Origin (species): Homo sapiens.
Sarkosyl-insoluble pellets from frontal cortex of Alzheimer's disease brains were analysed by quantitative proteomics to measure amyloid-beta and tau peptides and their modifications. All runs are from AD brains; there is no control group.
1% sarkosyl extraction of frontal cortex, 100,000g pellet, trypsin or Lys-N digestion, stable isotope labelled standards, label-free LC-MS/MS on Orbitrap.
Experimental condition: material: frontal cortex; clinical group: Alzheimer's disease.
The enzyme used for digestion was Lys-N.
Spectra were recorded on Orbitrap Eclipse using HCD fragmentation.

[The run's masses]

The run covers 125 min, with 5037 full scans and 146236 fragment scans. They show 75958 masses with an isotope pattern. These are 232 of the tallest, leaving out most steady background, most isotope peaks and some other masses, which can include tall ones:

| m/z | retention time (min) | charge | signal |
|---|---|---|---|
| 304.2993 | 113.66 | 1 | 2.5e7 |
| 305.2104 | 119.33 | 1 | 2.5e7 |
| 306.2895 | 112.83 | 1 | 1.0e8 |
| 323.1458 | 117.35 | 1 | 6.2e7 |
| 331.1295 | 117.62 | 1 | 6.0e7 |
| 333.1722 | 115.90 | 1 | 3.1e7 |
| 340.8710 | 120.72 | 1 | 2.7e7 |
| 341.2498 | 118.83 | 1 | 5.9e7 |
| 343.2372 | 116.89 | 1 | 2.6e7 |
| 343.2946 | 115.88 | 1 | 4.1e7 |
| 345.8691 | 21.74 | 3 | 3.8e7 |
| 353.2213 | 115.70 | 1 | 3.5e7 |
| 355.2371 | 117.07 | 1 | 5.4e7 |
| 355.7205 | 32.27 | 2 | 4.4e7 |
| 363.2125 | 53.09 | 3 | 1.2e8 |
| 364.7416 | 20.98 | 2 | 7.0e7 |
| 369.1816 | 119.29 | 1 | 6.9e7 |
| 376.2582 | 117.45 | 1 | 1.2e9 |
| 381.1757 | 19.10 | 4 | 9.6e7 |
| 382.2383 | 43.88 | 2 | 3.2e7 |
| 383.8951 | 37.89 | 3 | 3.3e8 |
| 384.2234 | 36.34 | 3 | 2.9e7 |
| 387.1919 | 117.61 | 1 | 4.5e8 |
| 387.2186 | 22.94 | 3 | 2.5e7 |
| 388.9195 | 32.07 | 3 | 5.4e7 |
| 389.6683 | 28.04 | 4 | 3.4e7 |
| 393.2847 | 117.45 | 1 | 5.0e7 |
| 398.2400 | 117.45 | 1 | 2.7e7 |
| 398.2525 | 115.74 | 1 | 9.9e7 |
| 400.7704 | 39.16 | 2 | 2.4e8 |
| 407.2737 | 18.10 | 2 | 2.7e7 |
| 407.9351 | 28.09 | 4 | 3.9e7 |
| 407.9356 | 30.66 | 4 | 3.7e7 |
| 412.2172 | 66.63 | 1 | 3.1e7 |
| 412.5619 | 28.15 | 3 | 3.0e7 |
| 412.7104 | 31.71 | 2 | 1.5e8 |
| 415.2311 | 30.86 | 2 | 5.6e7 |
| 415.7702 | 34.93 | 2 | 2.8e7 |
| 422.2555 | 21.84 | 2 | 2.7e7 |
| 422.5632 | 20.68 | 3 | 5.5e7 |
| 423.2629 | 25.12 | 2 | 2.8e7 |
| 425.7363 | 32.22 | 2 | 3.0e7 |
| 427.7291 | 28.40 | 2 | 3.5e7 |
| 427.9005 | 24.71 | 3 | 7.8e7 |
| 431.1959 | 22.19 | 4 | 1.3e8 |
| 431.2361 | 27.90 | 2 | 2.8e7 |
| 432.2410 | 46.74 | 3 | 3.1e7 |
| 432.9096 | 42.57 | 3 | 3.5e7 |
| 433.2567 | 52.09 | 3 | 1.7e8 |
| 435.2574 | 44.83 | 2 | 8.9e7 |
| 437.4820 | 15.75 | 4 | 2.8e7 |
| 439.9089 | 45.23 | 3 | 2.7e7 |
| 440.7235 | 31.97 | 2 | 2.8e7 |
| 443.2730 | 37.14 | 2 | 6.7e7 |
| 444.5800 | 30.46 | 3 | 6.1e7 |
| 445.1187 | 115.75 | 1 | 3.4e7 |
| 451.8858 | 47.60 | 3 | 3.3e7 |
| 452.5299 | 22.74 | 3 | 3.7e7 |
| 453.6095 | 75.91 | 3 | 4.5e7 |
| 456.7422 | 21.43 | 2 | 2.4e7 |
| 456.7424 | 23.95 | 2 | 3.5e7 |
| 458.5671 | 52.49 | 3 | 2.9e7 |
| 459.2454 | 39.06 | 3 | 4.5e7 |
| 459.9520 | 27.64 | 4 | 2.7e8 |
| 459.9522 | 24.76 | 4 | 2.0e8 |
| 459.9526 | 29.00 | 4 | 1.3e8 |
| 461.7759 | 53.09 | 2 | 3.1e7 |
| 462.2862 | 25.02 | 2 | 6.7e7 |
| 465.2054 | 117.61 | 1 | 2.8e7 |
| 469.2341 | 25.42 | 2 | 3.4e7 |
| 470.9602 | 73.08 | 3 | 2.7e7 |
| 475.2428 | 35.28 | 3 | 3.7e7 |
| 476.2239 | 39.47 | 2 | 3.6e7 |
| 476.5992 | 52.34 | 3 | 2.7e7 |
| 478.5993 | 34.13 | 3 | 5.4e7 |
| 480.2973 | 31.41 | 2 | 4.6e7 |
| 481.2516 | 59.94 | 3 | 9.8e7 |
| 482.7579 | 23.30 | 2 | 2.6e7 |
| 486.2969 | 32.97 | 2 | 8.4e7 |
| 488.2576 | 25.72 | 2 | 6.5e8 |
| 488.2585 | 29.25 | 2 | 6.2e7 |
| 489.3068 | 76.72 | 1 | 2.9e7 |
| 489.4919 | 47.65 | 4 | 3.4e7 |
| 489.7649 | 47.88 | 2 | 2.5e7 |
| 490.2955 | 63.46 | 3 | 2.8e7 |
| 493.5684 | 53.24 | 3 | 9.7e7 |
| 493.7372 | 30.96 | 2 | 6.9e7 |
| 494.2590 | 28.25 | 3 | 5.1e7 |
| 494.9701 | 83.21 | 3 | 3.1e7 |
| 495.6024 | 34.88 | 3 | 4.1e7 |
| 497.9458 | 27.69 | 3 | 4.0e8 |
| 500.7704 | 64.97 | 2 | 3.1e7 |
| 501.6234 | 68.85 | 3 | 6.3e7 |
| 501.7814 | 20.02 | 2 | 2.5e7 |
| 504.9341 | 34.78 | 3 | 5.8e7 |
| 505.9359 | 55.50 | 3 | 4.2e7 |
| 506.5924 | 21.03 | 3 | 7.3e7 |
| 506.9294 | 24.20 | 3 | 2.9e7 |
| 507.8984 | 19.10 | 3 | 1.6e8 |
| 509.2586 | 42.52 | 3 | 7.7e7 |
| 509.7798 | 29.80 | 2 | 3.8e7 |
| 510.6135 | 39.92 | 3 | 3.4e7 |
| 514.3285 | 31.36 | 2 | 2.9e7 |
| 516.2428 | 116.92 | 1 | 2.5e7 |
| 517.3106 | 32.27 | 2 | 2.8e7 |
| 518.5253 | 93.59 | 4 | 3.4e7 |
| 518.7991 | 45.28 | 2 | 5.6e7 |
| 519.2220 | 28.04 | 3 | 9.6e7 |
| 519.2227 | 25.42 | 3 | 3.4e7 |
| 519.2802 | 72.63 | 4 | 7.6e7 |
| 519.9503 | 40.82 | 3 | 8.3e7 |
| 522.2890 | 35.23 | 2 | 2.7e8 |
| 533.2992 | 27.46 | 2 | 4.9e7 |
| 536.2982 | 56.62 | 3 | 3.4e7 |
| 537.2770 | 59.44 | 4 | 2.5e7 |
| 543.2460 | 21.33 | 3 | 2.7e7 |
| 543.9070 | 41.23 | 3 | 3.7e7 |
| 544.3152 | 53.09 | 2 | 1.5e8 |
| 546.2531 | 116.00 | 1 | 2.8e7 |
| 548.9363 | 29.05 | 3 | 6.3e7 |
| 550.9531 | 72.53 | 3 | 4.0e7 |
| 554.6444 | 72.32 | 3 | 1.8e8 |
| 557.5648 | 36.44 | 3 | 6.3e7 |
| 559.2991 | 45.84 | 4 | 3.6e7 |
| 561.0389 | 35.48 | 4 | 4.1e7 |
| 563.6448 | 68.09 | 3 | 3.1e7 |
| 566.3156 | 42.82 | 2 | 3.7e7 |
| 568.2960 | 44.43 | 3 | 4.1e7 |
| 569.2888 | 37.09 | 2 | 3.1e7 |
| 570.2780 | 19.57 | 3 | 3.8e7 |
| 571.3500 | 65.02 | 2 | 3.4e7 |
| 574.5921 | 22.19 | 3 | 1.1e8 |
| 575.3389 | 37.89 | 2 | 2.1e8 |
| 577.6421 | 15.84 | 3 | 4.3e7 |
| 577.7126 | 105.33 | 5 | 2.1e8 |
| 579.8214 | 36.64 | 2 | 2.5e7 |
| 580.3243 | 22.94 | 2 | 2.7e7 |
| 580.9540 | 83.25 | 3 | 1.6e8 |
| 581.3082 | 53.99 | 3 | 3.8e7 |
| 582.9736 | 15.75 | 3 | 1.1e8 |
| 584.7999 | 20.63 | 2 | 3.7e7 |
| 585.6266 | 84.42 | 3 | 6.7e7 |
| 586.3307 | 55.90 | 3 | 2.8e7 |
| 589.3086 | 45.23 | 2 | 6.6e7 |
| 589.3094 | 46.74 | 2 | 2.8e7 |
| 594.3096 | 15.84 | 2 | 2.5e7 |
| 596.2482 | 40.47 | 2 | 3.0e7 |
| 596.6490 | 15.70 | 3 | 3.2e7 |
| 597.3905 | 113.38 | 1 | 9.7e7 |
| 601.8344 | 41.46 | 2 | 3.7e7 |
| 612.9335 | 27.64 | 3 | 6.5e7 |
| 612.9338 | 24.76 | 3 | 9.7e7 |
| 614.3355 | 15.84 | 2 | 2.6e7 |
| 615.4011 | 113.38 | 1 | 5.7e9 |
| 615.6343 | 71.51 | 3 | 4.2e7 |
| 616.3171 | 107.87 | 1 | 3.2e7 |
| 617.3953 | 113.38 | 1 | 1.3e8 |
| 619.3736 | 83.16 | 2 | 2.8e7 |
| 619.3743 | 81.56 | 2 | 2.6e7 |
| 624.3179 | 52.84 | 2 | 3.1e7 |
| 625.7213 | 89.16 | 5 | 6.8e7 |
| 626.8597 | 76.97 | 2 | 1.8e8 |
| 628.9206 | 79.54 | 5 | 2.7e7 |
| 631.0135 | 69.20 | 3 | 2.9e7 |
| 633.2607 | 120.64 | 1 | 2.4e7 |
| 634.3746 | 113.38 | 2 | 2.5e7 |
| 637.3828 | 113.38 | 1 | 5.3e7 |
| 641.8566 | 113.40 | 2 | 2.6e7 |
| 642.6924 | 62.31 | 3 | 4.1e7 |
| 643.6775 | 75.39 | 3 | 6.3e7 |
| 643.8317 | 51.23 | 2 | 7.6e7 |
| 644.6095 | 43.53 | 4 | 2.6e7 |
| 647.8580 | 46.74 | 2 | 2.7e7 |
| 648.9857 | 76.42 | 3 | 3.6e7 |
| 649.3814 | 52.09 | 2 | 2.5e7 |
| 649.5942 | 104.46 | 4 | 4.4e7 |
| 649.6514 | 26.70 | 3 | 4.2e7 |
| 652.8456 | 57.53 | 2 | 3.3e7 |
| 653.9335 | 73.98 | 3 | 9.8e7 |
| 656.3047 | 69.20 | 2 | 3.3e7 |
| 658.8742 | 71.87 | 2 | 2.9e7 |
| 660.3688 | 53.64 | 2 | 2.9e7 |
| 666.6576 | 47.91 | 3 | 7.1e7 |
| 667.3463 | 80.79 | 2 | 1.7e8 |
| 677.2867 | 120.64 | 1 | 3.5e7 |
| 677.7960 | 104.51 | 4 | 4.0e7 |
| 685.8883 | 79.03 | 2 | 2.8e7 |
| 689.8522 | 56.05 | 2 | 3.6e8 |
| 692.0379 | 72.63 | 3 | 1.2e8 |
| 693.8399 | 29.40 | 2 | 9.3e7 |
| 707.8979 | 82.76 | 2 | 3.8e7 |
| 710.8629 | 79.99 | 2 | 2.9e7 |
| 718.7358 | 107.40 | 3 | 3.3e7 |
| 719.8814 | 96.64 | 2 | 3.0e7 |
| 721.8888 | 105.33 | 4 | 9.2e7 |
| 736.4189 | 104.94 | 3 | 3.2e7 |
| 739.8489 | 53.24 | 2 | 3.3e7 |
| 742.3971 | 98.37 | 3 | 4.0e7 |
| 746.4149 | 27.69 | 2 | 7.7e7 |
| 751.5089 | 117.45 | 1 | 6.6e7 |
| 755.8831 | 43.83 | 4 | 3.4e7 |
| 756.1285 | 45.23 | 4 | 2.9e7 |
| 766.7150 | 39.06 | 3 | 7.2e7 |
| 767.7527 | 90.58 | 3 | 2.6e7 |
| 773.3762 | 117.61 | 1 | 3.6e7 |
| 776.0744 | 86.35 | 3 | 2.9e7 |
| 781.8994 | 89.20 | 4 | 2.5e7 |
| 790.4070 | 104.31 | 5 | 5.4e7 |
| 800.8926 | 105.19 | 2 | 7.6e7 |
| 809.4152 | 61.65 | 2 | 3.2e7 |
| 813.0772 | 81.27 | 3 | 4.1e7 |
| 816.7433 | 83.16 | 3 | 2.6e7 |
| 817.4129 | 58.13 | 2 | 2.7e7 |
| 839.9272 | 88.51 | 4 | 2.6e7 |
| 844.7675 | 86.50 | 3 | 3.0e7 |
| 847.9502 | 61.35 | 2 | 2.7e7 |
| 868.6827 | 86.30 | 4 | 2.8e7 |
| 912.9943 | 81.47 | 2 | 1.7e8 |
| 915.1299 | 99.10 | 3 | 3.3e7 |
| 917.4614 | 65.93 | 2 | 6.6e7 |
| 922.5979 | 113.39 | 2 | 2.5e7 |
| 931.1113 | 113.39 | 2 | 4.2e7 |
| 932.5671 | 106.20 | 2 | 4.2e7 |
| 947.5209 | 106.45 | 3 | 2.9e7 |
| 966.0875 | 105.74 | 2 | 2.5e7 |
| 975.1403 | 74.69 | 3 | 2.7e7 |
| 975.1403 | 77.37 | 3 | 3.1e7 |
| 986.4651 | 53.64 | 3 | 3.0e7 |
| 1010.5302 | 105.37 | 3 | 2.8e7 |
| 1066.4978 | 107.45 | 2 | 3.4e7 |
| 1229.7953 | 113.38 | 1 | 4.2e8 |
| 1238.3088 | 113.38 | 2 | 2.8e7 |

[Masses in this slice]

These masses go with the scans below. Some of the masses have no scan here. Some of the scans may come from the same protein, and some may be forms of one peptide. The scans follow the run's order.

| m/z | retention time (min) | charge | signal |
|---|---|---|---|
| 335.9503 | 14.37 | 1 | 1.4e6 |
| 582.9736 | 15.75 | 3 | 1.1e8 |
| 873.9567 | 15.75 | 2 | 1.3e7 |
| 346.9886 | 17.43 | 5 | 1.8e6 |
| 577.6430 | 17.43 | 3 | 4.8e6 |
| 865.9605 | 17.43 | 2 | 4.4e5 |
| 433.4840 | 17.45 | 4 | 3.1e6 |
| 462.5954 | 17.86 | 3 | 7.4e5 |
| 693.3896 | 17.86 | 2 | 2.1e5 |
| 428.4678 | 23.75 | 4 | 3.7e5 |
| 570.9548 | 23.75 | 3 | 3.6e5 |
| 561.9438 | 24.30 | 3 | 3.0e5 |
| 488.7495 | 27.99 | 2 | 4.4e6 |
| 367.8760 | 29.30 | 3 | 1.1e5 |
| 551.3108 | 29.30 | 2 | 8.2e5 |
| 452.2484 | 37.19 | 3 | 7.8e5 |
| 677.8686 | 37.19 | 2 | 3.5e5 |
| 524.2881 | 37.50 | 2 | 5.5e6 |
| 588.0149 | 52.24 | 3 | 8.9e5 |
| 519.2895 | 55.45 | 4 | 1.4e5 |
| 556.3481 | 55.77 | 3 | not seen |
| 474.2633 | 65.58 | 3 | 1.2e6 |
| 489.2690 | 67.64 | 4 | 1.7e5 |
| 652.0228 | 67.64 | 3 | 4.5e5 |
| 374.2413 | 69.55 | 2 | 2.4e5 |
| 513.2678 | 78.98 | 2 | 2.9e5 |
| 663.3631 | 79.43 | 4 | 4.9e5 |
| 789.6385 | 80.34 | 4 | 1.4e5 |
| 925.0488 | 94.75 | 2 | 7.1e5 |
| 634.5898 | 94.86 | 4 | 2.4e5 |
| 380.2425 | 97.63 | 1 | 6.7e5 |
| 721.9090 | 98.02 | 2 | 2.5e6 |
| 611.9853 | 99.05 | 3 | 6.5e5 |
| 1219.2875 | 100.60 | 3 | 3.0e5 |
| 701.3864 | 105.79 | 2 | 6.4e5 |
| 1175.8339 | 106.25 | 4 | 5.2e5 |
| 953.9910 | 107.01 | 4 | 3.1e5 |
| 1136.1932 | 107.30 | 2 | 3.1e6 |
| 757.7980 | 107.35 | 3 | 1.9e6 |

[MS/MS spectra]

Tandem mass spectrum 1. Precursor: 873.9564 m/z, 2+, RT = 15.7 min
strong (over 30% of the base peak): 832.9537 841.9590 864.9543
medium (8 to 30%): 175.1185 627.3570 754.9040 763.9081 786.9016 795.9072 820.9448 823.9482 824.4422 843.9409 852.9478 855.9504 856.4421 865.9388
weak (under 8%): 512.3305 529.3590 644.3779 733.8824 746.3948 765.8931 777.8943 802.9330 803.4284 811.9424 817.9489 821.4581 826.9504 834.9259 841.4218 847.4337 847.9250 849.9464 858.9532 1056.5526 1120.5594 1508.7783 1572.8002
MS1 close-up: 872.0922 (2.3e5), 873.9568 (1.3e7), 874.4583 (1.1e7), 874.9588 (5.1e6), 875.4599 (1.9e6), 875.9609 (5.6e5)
Annotated peaks:
* 841.96 = precursor-64^2
* 864.95 = precursor-18^2
* 786.90 = b15^2
* 175.12 = y1
* 627.36 = b6
* 1572.80 = b15
* 1120.56 = y10
* 512.33 = b5
* 777.89 = b15-18^2
Top hit: KLGGRDSRSGSPM(ox)ARR [uncertain]
Protein: Myelin basic protein (MBP, P02686), if the peptide is right

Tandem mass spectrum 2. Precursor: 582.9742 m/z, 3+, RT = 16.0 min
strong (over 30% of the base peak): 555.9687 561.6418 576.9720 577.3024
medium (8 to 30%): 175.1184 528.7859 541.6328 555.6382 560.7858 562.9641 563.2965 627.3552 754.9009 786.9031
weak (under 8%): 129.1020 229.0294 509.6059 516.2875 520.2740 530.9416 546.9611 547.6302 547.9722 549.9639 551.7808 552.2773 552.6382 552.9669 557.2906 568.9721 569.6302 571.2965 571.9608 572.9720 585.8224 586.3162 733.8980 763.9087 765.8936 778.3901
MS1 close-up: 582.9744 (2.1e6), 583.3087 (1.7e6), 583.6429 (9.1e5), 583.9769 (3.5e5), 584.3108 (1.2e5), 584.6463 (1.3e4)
Annotated peaks:
* 561.64 = precursor-64^3
* 577.30 = precursor-17^3
* 576.97 = precursor-18^3
* 175.12 = y1
* 627.36 = b6
* 560.79 = y10^2
* 786.90 = b15^2
* 528.79 = y10-64^2
* 552.28 = y10-17^2
* 778.39 = b15-17^2
* 551.78 = y10-18^2
Top hit: KLGGRDSRSGSPM(ox)ARR [uncertain]
Protein: Myelin basic protein (MBP, P02686), if the peptide is right

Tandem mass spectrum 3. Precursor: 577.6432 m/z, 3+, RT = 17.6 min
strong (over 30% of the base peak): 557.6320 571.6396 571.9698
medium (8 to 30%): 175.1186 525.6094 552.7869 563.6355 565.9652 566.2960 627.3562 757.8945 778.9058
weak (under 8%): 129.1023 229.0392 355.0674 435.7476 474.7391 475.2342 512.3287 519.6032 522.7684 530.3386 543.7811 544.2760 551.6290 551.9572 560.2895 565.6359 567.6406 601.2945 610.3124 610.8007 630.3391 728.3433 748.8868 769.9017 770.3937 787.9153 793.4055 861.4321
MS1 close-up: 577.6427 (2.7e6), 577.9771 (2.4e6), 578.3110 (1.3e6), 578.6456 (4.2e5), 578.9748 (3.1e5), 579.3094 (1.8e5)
Annotated peaks:
* 571.97 = precursor-17^3
* 571.64 = precursor-18^3
* 175.12 = y1
* 552.79 = y10^2
* 627.36 = b6
* 778.91 = b15^2
* 770.39 = b15-17^2
* 544.28 = y10-17^2
* 543.78 = y10-18^2
* 435.75 = b8^2
* 512.33 = b5
* 793.41 = y15-17^2
* 601.29 = y11-18^2
* 769.90 = b15-18^2
* 861.43 = y8
Top hit: KLGGRDSRSGSPMARR [probable]
Protein: Myelin basic protein (MBP, P02686)

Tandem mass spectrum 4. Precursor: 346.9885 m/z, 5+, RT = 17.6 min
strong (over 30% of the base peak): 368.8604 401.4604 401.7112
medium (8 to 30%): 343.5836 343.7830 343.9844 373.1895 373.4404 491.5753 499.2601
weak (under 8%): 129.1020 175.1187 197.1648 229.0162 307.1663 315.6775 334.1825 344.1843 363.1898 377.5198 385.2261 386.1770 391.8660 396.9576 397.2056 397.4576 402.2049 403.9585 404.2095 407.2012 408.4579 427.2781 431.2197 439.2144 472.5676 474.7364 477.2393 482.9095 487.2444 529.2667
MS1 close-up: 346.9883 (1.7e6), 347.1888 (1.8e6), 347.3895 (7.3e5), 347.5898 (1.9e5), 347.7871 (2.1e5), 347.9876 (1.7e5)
Annotated peaks:
* 368.86 = y10^3
* 343.58 = precursor-17^5
* 499.26 = b10-17^2
* 343.78 = precursor-17^5 iso1
* 343.98 = precursor-17^5 iso2
* 431.22 = y8^2
* 175.12 = y1
* 386.18 = internal-GGRD
* 385.23 = y3-17
* 315.68 = y5^2
* 307.17 = y5-17^2
* 407.20 = y11^3
* 344.18 = precursor-17^5 iso3
Top hit: KLGGRDSRSGSPMARR [probable]
Protein: Myelin basic protein (MBP, P02686)

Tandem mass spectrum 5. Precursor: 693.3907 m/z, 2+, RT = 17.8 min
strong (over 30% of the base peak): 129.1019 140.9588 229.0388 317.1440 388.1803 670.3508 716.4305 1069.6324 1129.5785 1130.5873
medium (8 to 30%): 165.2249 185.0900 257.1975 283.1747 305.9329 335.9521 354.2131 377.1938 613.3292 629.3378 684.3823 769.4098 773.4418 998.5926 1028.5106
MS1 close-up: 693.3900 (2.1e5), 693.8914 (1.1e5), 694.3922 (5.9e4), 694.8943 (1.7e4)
Annotated peaks:
* 317.14 = y4
* 1069.63 = b11
* 1130.59 = y13 iso1
* 1129.58 = y13
* 670.35 = y8
* 716.43 = b7
* 388.18 = y5
* 998.59 = b10
* 684.38 = precursor-18^2
* 629.34 = y14^2
* 283.17 = internal-GPK
* 773.44 = b8
* 257.20 = b2
* 613.33 = y7
* 769.41 = y9
* 185.09 = internal-PS
* 354.21 = internal-GPKA
Top hit: KKTSATVGPKAPSGG [secure]
Protein: Histone H2AX (H2AX, P16104)

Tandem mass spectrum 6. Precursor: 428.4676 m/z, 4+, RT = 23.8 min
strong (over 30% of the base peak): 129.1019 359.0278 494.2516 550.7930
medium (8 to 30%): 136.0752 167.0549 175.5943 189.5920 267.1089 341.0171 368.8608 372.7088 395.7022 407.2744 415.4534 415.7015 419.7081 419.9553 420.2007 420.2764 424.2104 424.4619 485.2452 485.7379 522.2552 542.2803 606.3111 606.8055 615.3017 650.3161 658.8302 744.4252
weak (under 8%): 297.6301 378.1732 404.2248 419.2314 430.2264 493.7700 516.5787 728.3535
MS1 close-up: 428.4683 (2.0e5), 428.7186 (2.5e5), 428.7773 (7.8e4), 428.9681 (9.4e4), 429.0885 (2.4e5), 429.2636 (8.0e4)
Annotated peaks:
* 550.79 = y9^2
* 494.25 = y8^2
* 658.83 = y11^2
* 485.74 = y8-17^2
* 424.21 = precursor-17^4
* 542.28 = y9-17^2
* 650.32 = y11-17^2
* 424.46 = precursor-17^4 iso1
* 606.81 = y10-17^2
* 189.59 = b3-17^2
* 606.31 = y10-18^2
* 372.71 = y6^2
* 485.25 = y12^3
* 378.17 = b3-17
* 297.63 = b5-17^2
* 430.23 = y7^2
Top hit: KEHSELQDRLERGN [probable]
Protein: B-cell receptor-associated protein 29 (BCAP29, Q9UHQ4)

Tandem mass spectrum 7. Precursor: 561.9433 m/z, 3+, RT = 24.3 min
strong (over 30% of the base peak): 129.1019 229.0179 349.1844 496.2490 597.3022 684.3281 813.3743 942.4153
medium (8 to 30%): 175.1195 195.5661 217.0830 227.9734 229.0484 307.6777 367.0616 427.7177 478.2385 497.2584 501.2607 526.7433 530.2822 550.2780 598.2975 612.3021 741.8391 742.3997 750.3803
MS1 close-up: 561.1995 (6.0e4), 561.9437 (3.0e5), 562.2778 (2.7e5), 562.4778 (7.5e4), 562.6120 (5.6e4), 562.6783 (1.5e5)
Annotated peaks:
* 684.33 = y6
* 496.25 = y4
* 813.37 = y7
* 597.30 = y5
* 942.42 = y8
* 349.18 = y3
* 175.12 = y1
* 501.26 = b4
* 478.24 = y4-18
* 307.68 = b5^2
* 427.72 = b7-17^2
* 526.74 = y9-18^2
* 217.08 = internal-ES
* 742.40 = b6
Top hit: KEKDIQEESTFSSR [secure]
Protein: Leucine-rich PPR motif-containing protein, mitochondrial (LRPPRC, P42704)

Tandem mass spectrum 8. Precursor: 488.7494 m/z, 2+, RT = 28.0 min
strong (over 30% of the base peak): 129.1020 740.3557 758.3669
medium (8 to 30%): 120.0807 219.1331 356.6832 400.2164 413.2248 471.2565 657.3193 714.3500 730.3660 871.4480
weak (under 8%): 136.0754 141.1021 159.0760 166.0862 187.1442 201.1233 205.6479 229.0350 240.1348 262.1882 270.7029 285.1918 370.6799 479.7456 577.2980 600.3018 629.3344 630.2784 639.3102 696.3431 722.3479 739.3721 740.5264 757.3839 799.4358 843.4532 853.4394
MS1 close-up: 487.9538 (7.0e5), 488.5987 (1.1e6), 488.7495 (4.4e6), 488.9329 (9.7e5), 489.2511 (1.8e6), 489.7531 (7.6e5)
Annotated peaks:
* 758.37 = b8
* 740.36 = b8-18
* 657.32 = b7
* 471.26 = b5
* 219.13 = y2
* 871.45 = b9
* 400.22 = b4
* 370.68 = b8-18^2
* 853.44 = b9-18
* 201.12 = y2-18
* 600.30 = b6
* 843.45 = a9
* 285.19 = b3
* 159.08 = internal-GT
* 639.31 = b7-18
* 479.75 = precursor-18^2
Top hit: KGVDAQ(deam)GTLS [secure]
Protein: Myelin basic protein (MBP, P02686)

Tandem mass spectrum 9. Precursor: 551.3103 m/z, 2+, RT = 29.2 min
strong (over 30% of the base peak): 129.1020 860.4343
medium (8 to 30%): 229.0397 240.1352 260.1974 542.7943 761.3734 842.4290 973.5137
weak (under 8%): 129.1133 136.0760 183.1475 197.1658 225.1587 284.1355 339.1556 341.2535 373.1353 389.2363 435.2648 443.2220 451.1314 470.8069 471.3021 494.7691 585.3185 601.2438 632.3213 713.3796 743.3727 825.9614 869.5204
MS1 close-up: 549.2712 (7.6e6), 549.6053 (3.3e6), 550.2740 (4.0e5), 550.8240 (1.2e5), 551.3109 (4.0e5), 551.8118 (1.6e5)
Annotated peaks:
* 860.43 = y7
* 973.51 = y8
* 842.43 = b7
* 761.37 = y6
* 542.79 = precursor-17^2
* 260.20 = y2
* 341.25 = b3
* 585.32 = b5
* 632.32 = y5
* 389.24 = y3
* 713.38 = b6
* 373.14 = internal-EDQ
* 225.16 = b2-17
Top hit: KLVEDQEKL [secure]
Protein: B-cell receptor-associated protein 29 (BCAP29, Q9UHQ4)

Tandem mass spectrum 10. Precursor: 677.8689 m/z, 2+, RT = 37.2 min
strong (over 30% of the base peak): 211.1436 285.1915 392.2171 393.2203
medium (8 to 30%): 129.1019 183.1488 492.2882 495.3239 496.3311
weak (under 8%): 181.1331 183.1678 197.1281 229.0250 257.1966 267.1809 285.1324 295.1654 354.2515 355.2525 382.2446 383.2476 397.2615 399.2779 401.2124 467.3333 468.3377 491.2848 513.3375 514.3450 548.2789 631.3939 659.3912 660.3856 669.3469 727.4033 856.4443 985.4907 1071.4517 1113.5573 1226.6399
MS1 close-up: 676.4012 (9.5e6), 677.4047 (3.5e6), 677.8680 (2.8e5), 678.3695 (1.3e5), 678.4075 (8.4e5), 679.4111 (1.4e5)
Annotated peaks:
* 1113.56 = y9
* 401.21 = y3
* 985.49 = y8
* 1226.64 = y10
* 856.44 = y7
* 548.28 = y9-18^2
* 727.40 = y6
* 669.35 = precursor-17^2
Top hit: KIQEENVIPRE [probable]
Protein: Leucine-rich PPR motif-containing protein, mitochondrial (LRPPRC, P42704)

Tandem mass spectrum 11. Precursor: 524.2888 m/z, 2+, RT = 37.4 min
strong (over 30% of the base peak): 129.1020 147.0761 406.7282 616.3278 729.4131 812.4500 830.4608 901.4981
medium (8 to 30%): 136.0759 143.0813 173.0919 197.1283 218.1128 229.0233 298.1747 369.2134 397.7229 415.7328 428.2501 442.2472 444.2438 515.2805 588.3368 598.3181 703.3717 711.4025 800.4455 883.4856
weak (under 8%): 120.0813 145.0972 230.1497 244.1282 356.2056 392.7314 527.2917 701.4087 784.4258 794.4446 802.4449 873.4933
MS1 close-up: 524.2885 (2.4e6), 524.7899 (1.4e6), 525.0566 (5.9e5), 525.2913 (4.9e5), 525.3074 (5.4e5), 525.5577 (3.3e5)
Annotated peaks:
* 812.45 = b8-18
* 406.73 = b8-18^2
* 147.08 = y2
* 616.33 = b6
* 901.50 = b9
* 729.41 = b7
* 830.46 = b8
* 883.49 = b9-18
* 515.28 = b5
* 143.08 = internal-AA
* 598.32 = b6-18
* 415.73 = b8^2
* 711.40 = b7-18
* 173.09 = internal-AT
* 444.24 = b4
* 442.25 = b9-18^2
* 218.11 = y3
* 588.34 = a6
* 356.21 = b7-18^2
* 244.13 = internal-TAA
* 145.10 = internal-AT-28
Top hit: KSEVATLTAAG [secure]
Protein: ATP synthase F(1) complex subunit gamma, mitochondrial (ATP5F1C, P36542)

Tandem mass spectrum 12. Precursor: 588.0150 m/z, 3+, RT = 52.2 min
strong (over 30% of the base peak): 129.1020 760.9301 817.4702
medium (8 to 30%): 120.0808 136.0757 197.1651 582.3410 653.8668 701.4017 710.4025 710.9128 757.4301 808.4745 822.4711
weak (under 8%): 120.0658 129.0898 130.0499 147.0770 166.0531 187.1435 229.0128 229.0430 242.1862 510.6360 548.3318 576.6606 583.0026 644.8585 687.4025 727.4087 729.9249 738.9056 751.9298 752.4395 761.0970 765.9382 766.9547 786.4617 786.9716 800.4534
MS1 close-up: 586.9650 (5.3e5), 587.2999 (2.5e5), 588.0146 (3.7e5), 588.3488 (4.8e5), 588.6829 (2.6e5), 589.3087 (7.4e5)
Annotated peaks:
* 760.93 = y13^2
* 817.47 = y14^2
* 710.40 = y12^2
* 653.87 = y11^2
* 701.40 = y12-18^2
* 120.08 = imm F
* 582.34 = precursor-17^3
* 808.47 = y14-18^2
* 687.40 = y6
* 242.19 = b2
* 644.86 = y11-18^2
* 120.07 = y1
* 751.93 = y13-18^2
* 800.45 = b7-18
Top hit: KLTLTFNRTRQAVIT [probable]
Protein: ATP synthase F(1) complex subunit gamma, mitochondrial (ATP5F1C, P36542)

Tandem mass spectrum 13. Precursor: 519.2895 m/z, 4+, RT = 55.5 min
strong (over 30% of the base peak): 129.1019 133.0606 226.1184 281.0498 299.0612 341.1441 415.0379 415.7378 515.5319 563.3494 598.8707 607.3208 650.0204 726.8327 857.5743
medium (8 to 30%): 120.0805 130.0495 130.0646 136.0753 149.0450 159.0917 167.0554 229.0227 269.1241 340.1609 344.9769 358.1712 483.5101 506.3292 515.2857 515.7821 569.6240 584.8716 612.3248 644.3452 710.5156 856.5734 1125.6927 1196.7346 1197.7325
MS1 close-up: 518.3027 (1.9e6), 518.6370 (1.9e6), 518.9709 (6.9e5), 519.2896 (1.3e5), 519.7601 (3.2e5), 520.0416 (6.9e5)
Annotated peaks:
* 129.10 = y1-18
* 415.74 = y7^2
Top hit: KEIKTVESITDIRADIDK [uncertain]; alternatively KRMQVEHPEKAVPRVRN [outside chance]
Different peptides fit this precursor.
Protein: Lysosome-associated membrane glycoprotein 1 (LAMP1, P11279), if the peptide is right

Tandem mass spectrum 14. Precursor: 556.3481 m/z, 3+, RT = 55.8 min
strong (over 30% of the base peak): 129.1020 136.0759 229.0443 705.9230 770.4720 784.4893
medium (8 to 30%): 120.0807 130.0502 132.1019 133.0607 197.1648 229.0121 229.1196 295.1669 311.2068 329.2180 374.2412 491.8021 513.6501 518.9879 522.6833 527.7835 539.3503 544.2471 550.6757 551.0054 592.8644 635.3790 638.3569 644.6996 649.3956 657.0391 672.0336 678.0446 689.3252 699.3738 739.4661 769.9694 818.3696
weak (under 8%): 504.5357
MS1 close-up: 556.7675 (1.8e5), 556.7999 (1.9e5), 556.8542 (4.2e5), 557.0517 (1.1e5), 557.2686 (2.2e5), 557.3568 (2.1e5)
Annotated peaks:
* 129.10 = b2^2
* 770.47 = y13^2 iso1
* 705.92 = y12^2
* 769.97 = y13^2
* 374.24 = y3
* 133.06 = y1
* 229.12 = y2-17
* 550.68 = precursor-17^3
* 513.65 = y13^3
Top hit: KKLLQIGNELRKLN [probable]
Protein: CREB3 regulatory factor (CREBRF, Q8IUR6)

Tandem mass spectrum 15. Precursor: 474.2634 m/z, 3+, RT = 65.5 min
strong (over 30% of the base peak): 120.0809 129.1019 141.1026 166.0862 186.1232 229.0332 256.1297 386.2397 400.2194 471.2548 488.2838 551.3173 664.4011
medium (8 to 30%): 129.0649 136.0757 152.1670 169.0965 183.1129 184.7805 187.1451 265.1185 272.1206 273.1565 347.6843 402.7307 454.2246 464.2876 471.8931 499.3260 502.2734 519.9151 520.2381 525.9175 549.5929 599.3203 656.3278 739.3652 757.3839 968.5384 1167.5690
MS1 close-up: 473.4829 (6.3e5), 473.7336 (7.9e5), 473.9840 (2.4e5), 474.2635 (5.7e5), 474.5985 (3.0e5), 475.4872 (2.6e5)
Annotated peaks:
* 551.32 = y4
* 120.08 = imm F
* 186.12 = b2
* 471.25 = b5
* 386.24 = internal-LSK(cam)
* 664.40 = y5
* 400.22 = b4
* 166.09 = y1
* 599.32 = b6
* 464.29 = y3
* 499.33 = internal-LSK(cam)I
* 273.16 = internal-SK(cam)
* 757.38 = b8
* 739.37 = b8-18
* 169.10 = b2-17
* 402.73 = y7-18^2
* 454.22 = b5-17
Top hit: KGVDAQGTLSK(cam)IF [favoured]
Protein: Myelin basic protein (MBP, P02686), if the peptide is right

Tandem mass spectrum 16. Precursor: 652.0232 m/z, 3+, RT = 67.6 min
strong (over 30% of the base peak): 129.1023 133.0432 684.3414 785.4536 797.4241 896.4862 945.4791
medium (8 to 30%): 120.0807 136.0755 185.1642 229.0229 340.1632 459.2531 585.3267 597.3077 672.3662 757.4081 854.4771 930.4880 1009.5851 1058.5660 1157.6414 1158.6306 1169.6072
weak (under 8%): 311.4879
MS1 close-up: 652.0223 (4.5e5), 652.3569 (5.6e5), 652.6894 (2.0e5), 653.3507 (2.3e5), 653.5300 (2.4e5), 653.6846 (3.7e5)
Annotated peaks:
* 797.42 = y7
* 684.34 = y6
* 896.49 = y8
* 945.48 = b10
* 133.04 = imm C(cam)
* 785.45 = b9
* 1058.57 = b11
* 120.08 = b3-18^2
* 597.31 = y5
* 1009.59 = y9
* 1157.64 = b12
* 672.37 = b8
* 1169.61 = y10
* 340.16 = y3
* 585.33 = b7
Top hit: KAGAGLSSLC(cam)LVLSTRPHS [secure]
Protein: Putative hydrolase DDAH2 (DDAH2, O95865)

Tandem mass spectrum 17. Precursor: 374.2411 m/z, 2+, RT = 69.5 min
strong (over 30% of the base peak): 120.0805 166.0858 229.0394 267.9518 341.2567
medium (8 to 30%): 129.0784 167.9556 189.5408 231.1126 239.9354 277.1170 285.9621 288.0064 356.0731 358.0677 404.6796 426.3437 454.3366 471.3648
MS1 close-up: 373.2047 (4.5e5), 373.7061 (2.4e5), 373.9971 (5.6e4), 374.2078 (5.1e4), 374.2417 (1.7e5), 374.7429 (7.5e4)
Annotated peaks:
* 120.08 = imm F
* 166.09 = y1
* 341.26 = b3
* 454.34 = b4
* 426.34 = a4
Top hit: KVLLAGF [uncertain]
Protein: RING finger protein 17 (RNF17, Q9BXT8), if the peptide is right

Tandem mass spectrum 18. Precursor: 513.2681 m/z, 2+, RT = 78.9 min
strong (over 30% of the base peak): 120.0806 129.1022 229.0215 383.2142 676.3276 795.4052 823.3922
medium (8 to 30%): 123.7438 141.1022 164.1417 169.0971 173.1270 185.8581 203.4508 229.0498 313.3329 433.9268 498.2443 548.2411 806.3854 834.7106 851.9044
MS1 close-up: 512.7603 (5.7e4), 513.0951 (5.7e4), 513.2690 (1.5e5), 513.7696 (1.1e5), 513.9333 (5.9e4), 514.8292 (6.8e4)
Annotated peaks:
* 120.08 = imm F
* 676.33 = b6
* 823.39 = b7
* 795.41 = a7
* 806.39 = b7-17
Top hit: KFSPTDFLA [favoured]
Protein: Leucine-rich PPR motif-containing protein, mitochondrial (LRPPRC, P42704), if the peptide is right

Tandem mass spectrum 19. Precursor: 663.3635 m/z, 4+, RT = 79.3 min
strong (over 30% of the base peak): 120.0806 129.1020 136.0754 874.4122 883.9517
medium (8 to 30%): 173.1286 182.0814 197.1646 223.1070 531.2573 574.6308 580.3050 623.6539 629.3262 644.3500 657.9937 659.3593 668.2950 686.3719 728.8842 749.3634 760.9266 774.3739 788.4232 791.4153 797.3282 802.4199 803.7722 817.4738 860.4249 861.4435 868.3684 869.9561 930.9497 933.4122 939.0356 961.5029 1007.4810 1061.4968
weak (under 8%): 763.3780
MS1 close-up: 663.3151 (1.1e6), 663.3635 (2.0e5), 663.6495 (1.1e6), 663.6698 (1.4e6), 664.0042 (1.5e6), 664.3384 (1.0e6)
Annotated peaks:
* 120.08 = imm F
* 760.93 = y13^2
* 817.47 = y14^2
* 939.04 = y16^2
* 774.37 = b7
* 788.42 = b14-17^2
Top hit: KNASEMIDKLTLTFNRTRQAVIT [uncertain]
Protein: ATP synthase F(1) complex subunit gamma, mitochondrial (ATP5F1C, P36542), if the peptide is right
Probable co-eluting peptide: KC(cam)LELFSELAEDKENY, 3+, precursor 663.31. Ions: y1 182.08, b4 531.26, b6 791.42, y6 797.33, y7 868.37, b8 1007.48

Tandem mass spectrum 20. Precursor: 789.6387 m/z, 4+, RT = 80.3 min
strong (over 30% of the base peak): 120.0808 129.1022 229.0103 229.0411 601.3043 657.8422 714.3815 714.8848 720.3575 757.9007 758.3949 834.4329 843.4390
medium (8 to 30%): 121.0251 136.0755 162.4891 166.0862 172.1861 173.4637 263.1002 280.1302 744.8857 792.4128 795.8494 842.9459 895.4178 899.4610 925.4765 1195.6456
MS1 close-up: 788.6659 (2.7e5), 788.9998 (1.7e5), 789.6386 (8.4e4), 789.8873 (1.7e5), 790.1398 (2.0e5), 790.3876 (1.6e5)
Annotated peaks:
* 657.84 = b11^2
* 120.08 = imm F
* 601.30 = b10^2
* 758.39 = b6
* 714.88 = b12^2 iso1
* 714.38 = b12^2
* 757.90 = b13^2
* 843.44 = b15-17^2
* 166.09 = y1
* 842.95 = b15-18^2
* 792.41 = b14-18^2
* 263.10 = y2-17
* 136.08 = imm Y
* 280.13 = y2
Top hit: KLC(cam)ARENSIEILSSTIKPYNAEDNENF [probable]
Protein: CXXC motif containing zinc binding protein (CZIB, Q9NWV4)

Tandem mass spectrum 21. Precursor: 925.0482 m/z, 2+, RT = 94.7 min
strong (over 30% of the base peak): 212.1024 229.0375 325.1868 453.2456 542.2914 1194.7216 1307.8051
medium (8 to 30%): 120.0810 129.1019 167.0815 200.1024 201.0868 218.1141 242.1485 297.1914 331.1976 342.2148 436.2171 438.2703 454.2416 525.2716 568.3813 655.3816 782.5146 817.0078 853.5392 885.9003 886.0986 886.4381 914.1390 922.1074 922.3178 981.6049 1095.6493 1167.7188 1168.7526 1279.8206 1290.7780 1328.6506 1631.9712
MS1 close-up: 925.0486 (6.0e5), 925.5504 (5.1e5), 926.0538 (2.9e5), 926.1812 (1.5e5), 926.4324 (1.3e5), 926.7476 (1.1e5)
Annotated peaks:
* 542.29 = y5
* 1307.81 = b14
* 212.10 = internal-PN
* 325.19 = internal-LPN
* 1194.72 = b13
* 453.25 = internal-PNIQ
* 200.10 = y2-18
* 201.09 = y2-17
* 218.11 = y2
* 568.38 = b6
* 782.51 = b8
* 655.38 = y6
* 1095.65 = b12
* 525.27 = y5-17
* 1290.78 = b14-17
* 853.54 = b9
* 981.60 = b10
* 331.20 = y3
* 242.15 = internal-IQ
* 438.27 = internal-LPNI
* 1631.97 = b17
Top hit: KLLGGVTIAQGGVLPNIQA [secure]
Protein: Histone H2AX (H2AX, P16104) (or a close relative)

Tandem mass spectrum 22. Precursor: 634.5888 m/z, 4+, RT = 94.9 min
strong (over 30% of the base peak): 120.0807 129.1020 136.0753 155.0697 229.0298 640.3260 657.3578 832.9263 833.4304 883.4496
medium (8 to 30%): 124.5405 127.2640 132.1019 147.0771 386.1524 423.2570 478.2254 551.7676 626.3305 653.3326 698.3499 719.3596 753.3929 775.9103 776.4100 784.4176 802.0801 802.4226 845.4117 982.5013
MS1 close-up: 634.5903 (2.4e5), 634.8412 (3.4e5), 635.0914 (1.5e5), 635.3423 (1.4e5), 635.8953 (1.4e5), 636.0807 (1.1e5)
Annotated peaks:
* 883.45 = y14^2
* 833.43 = y13^2 iso1
* 120.08 = imm F
* 832.93 = y13^2
* 657.36 = b6
* 640.33 = b6-17
* 136.08 = imm Y
* 784.42 = y5
* 776.41 = y12^2 iso1
* 132.10 = y1
* 775.91 = y12^2
* 719.36 = y11^2
* 802.08 = b20^3
Top hit: KATLENITNLRPVGEDFRWYL [probable]
Protein: CXXC motif containing zinc binding protein (CZIB, Q9NWV4)

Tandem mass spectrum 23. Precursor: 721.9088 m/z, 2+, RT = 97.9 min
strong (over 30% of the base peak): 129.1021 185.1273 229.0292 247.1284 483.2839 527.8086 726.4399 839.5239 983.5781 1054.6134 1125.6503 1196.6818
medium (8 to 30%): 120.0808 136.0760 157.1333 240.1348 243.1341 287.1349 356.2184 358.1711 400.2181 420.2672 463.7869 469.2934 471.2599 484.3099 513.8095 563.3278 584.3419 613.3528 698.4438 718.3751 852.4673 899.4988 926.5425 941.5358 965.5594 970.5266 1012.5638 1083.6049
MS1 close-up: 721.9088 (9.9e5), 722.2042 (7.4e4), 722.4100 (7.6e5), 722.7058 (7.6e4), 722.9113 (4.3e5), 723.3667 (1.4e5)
Annotated peaks:
* 1196.68 = b12
* 1054.61 = b10
* 1125.65 = b11
* 247.13 = y2
* 983.58 = b9
* 483.28 = b9-18^2
* 726.44 = b6
* 839.52 = b7
* 527.81 = b10^2
* 185.13 = internal-AL
* 613.35 = b5
* 157.13 = internal-AL-28
* 287.13 = internal-SGAA
* 926.54 = b8
* 484.31 = b4
* 698.44 = a6
* 243.13 = internal-EL
* 240.13 = b2-18
* 420.27 = b7^2
* 965.56 = b9-18
* 563.33 = b11^2
* 356.22 = internal-ELI
* 463.79 = b8^2
Top hit: KELIEIISGAAALD [secure]
Protein: ATP synthase F(1) complex subunit gamma, mitochondrial (ATP5F1C, P36542)

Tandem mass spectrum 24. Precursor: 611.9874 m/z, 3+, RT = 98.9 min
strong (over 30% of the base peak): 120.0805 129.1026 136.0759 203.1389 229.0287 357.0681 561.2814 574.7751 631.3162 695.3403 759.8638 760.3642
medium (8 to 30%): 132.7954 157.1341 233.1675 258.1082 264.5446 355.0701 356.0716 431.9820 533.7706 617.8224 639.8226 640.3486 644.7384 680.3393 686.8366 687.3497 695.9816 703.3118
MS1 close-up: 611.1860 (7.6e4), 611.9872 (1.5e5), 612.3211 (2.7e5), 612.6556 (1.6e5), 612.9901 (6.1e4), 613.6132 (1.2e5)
Annotated peaks:
* 760.36 = b13^2 iso1
* 695.34 = b12^2
* 203.14 = y2
* 759.86 = b13^2
* 631.32 = b11^2
* 574.78 = b10^2
* 120.08 = imm F
* 561.28 = b5
* 258.11 = internal-QE
* 686.84 = b12-17^2
Top hit: KSC(cam)GKPVEDFIQELLA [probable]
Protein: Protein phosphatase 1 regulatory subunit 14A (PPP1R14A, Q96A00)

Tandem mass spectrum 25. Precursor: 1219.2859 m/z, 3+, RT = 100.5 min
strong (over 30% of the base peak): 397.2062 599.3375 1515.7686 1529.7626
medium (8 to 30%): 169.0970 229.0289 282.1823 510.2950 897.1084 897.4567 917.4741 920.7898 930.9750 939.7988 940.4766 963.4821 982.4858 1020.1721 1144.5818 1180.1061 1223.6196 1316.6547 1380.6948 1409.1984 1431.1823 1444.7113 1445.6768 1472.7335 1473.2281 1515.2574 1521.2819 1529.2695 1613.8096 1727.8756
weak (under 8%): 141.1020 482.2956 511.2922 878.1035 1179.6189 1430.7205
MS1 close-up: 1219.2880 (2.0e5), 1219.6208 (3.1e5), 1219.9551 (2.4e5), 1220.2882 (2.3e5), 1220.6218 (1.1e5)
Annotated peaks:
* 599.34 = y6
* 1473.23 = b31^2 iso1
* 1529.27 = b32^2
* 930.98 = b18^2
* 1472.73 = b31^2
* 1179.62 = b23^2
Top hit: (ac)-GTPGEGLGRC(cam)SHALIRGVPESLASGEGAGAGLPALDLA [uncertain]
Protein: Putative hydrolase DDAH2 (DDAH2, O95865), if the peptide is right

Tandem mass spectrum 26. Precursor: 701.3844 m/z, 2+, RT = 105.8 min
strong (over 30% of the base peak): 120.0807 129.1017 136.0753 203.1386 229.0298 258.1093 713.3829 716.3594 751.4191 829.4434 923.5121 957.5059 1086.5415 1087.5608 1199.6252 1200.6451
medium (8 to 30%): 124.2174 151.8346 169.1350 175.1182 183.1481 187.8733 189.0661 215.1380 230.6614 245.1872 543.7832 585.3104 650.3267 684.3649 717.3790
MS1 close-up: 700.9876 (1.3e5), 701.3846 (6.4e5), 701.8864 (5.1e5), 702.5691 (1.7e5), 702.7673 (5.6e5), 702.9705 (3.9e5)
Annotated peaks:
* 120.08 = imm F
* 1086.54 = b9
* 829.44 = b7
* 716.36 = b6
* 1199.63 = b10
* 957.51 = b8
* 203.14 = y2
* 543.78 = b9^2
Top hit: KPVEDFIQELLA [probable]
Protein: Protein phosphatase 1 regulatory subunit 14A (PPP1R14A, Q96A00)

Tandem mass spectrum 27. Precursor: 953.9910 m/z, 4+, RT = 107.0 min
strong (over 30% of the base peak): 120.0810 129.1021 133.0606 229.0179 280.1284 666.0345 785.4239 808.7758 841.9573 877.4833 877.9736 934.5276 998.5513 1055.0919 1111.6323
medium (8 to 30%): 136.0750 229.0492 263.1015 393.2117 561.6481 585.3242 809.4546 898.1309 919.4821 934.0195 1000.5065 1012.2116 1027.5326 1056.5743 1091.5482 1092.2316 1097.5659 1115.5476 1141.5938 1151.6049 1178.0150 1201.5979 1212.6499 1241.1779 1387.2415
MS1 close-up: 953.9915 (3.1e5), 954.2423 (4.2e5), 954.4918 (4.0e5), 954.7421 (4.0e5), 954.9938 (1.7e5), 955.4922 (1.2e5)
Annotated peaks:
* 120.08 = imm F
* 998.55 = b19^2
* 280.13 = y2
* 877.48 = b17^2
* 1055.09 = b20^2
* 133.06 = y1
* 785.42 = b15^2
* 841.96 = b16^2
* 1111.63 = b21^2
* 666.03 = b19^3
* 585.32 = b17^3
* 934.02 = b18^2
* 263.10 = y2-17
* 136.08 = imm Y
* 393.21 = y3
* 561.65 = b16^3
Top hit: KEVGRKPPTFGDASVIALELLNSGYEFDEGSIIFN [probable]
Protein: ATP synthase F(1) complex subunit gamma, mitochondrial (ATP5F1C, P36542)

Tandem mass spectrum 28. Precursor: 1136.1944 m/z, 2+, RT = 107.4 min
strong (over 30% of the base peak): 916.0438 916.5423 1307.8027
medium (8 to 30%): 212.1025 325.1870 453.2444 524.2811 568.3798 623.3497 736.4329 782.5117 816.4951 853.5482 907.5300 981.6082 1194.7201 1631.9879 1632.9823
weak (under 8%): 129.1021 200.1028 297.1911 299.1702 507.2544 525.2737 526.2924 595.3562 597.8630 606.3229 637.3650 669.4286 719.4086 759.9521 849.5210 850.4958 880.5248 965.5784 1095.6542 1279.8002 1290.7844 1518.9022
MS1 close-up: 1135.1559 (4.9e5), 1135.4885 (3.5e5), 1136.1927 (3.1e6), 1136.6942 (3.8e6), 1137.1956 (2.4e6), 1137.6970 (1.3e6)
Against scan 21, the neutral mass is about 422.29 Da heavier. Shared peaks include that scan's b6, b8, b9, b10, b12, b13, b14 and b17.
Annotated peaks:
* 1307.80 = b14
* 916.54 = b19^2 iso1
* 916.04 = b19^2
* 1194.72 = b13
* 453.24 = internal-PNIQ
* 524.28 = internal-PNIQA
* 623.35 = internal-PNIQAV
* 212.10 = internal-PN
* 325.19 = internal-LPN
* 816.50 = b17^2
* 782.51 = b8
* 981.61 = b10
* 1632.98 = b17 iso1
* 907.53 = b19-17^2
* 1631.99 = b17
* 568.38 = b6
* 853.55 = b9
* 850.50 = y8-17
* 1518.90 = b16
* 880.52 = b18^2
* 759.95 = b16^2
* 299.17 = internal-QAV
* 597.86 = b13^2
* 200.10 = internal-AQ
* 669.43 = b7
* 1095.65 = b12
* 965.58 = b20^2
* 1279.80 = a14
* 1290.78 = y13
Top hit: KLLGGVTIAQGGVLPNIQAVLLP [secure]
Protein: Histone H2AX (H2AX, P16104) (or a close relative)

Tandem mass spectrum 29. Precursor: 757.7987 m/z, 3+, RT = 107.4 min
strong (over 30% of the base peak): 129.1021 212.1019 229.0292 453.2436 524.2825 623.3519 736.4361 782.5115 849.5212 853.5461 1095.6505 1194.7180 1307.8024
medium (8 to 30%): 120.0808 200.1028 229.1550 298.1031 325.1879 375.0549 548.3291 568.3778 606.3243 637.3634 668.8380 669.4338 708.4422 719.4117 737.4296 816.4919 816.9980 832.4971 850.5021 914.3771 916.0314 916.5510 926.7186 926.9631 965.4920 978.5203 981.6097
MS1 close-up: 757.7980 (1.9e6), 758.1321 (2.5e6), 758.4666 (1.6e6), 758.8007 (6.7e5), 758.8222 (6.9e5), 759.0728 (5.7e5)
The same neutral mass as scan 28, in a different charge state and at about the same time. Shared peaks include that scan's b8, b9, b10, b12, b13, b14, b17^2 and b19^2.
Annotated peaks:
* 1307.80 = b14
* 1194.72 = b13
* 623.35 = internal-PNIQAV
* 1095.65 = b12
* 453.24 = internal-PNIQ
* 782.51 = b8
* 524.28 = internal-PNIQA
* 853.55 = b9
* 548.33 = b12^2
* 325.19 = internal-LPN
* 916.03 = b19^2
* 669.43 = b7
* 229.16 = y2
* 817.00 = b17^2 iso1
* 981.61 = b10
* 568.38 = b6
* 850.50 = y8-17
* 816.49 = b17^2
Top hit: KLLGGVTIAQGGVLPNIQAVLLP [secure]
Protein: Histone H2AX (H2AX, P16104) (or a close relative)

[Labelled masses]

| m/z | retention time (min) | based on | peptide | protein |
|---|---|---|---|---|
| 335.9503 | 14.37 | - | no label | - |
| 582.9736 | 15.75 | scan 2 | KLGGRDSRSGSPM(ox)ARR (uncertain) | MBP, if the peptide is right |
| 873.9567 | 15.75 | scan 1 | KLGGRDSRSGSPM(ox)ARR (uncertain) | MBP, if the peptide is right |
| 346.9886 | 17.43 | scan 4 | KLGGRDSRSGSPMARR | MBP |
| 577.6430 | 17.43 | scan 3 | KLGGRDSRSGSPMARR | MBP |
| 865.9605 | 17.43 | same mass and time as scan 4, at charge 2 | KLGGRDSRSGSPMARR | MBP |
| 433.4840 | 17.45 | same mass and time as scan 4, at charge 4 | KLGGRDSRSGSPMARR | MBP |
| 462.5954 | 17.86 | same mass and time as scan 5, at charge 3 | KKTSATVGPKAPSGG | H2AX |
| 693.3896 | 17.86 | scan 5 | KKTSATVGPKAPSGG | H2AX |
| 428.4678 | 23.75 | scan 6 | KEHSELQDRLERGN | BCAP29 |
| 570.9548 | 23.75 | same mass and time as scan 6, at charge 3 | KEHSELQDRLERGN | BCAP29 |
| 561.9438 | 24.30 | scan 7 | KEKDIQEESTFSSR | LRPPRC |
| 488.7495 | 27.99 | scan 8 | KGVDAQ(deam)GTLS | MBP |
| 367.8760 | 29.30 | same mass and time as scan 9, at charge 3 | KLVEDQEKL | BCAP29 |
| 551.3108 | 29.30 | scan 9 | KLVEDQEKL | BCAP29 |
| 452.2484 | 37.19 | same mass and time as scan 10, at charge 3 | KIQEENVIPRE | LRPPRC |
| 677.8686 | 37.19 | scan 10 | KIQEENVIPRE | LRPPRC |
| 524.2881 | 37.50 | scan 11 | KSEVATLTAAG | ATP5F1C |
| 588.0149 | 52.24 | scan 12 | KLTLTFNRTRQAVIT | ATP5F1C |
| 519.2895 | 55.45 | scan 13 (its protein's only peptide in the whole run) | KEIKTVESITDIRADIDK (only a guess) | LAMP1, if the peptide is right (rests on one peptide) |
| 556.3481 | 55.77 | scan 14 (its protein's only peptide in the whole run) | KKLLQIGNELRKLN | CREBRF (rests on one peptide) |
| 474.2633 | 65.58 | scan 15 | KGVDAQGTLSK(cam)IF (uncertain) | MBP, if the peptide is right |
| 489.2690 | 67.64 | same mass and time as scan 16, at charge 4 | KAGAGLSSLC(cam)LVLSTRPHS | DDAH2 |
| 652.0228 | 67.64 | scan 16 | KAGAGLSSLC(cam)LVLSTRPHS | DDAH2 |
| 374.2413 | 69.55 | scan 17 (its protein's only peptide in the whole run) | KVLLAGF (uncertain) | RNF17, if the peptide is right (rests on one peptide) |
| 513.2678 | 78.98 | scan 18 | KFSPTDFLA (uncertain) | LRPPRC, if the peptide is right |
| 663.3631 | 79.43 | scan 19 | KNASEMIDKLTLTFNRTRQAVIT (uncertain) | ATP5F1C, if the peptide is right |
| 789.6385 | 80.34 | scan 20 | KLC(cam)ARENSIEILSSTIKPYNAEDNENF | CZIB |
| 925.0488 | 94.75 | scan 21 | KLLGGVTIAQGGVLPNIQA | H2AX (or a close relative) |
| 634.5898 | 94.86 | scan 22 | KATLENITNLRPVGEDFRWYL | CZIB |
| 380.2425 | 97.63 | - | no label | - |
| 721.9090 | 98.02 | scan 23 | KELIEIISGAAALD | ATP5F1C |
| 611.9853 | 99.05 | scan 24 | KSC(cam)GKPVEDFIQELLA | PPP1R14A |
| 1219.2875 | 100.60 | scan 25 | (ac)-GTPGEGLGRC(cam)SHALIRGVPESLASGEGAGAGLPALDLA (uncertain) | DDAH2, if the peptide is right |
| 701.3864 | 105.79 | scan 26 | KPVEDFIQELLA | PPP1R14A |
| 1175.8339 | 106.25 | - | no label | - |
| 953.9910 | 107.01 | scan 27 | KEVGRKPPTFGDASVIALELLNSGYEFDEGSIIFN | ATP5F1C |
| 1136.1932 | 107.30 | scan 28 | KLLGGVTIAQGGVLPNIQAVLLP | H2AX (or a close relative) |
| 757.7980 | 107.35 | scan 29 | KLLGGVTIAQGGVLPNIQAVLLP | H2AX (or a close relative) |

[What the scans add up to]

- Scans 3, 4 and 8: 2 peptides of Myelin basic protein (MBP, P02686). These scans cover residues 276-285 and 289-304 of its 304 residues. Scans 1, 2 and 15 may belong here too.
- Scans 5, 21, 28 and 29: 3 peptides of Histone H2AX (H2AX, P16104). These scans cover residues 96-133 of its 143 residues. 2 of the peptides could also come from a close relative.
- Scans 6 and 9: 2 peptides of B-cell receptor-associated protein 29 (BCAP29, Q9UHQ4). These scans cover residues 179-187 and 224-237 of its 241 residues.
- Scans 7 and 10: 2 peptides of Leucine-rich PPR motif-containing protein, mitochondrial (LRPPRC, P42704). These scans cover residues 64-77 and 980-990 of its 1394 residues. Scan 18 may belong here too.
- Scans 11, 12, 23 and 27: 4 peptides of ATP synthase F(1) complex subunit gamma, mitochondrial (ATP5F1C, P36542). These scans cover residues 115-125, 154-188 and 270-298 of its 298 residues. Scan 19 may belong here too.
- Scans 20 and 22: 2 peptides of CXXC motif containing zinc binding protein (CZIB, Q9NWV4). These scans cover residues 9-29 and 68-94 of its 160 residues.
- Scans 24 and 26: 2 peptides of Protein phosphatase 1 regulatory subunit 14A (PPP1R14A, Q96A00). These scans cover residues 98-113 of its 147 residues.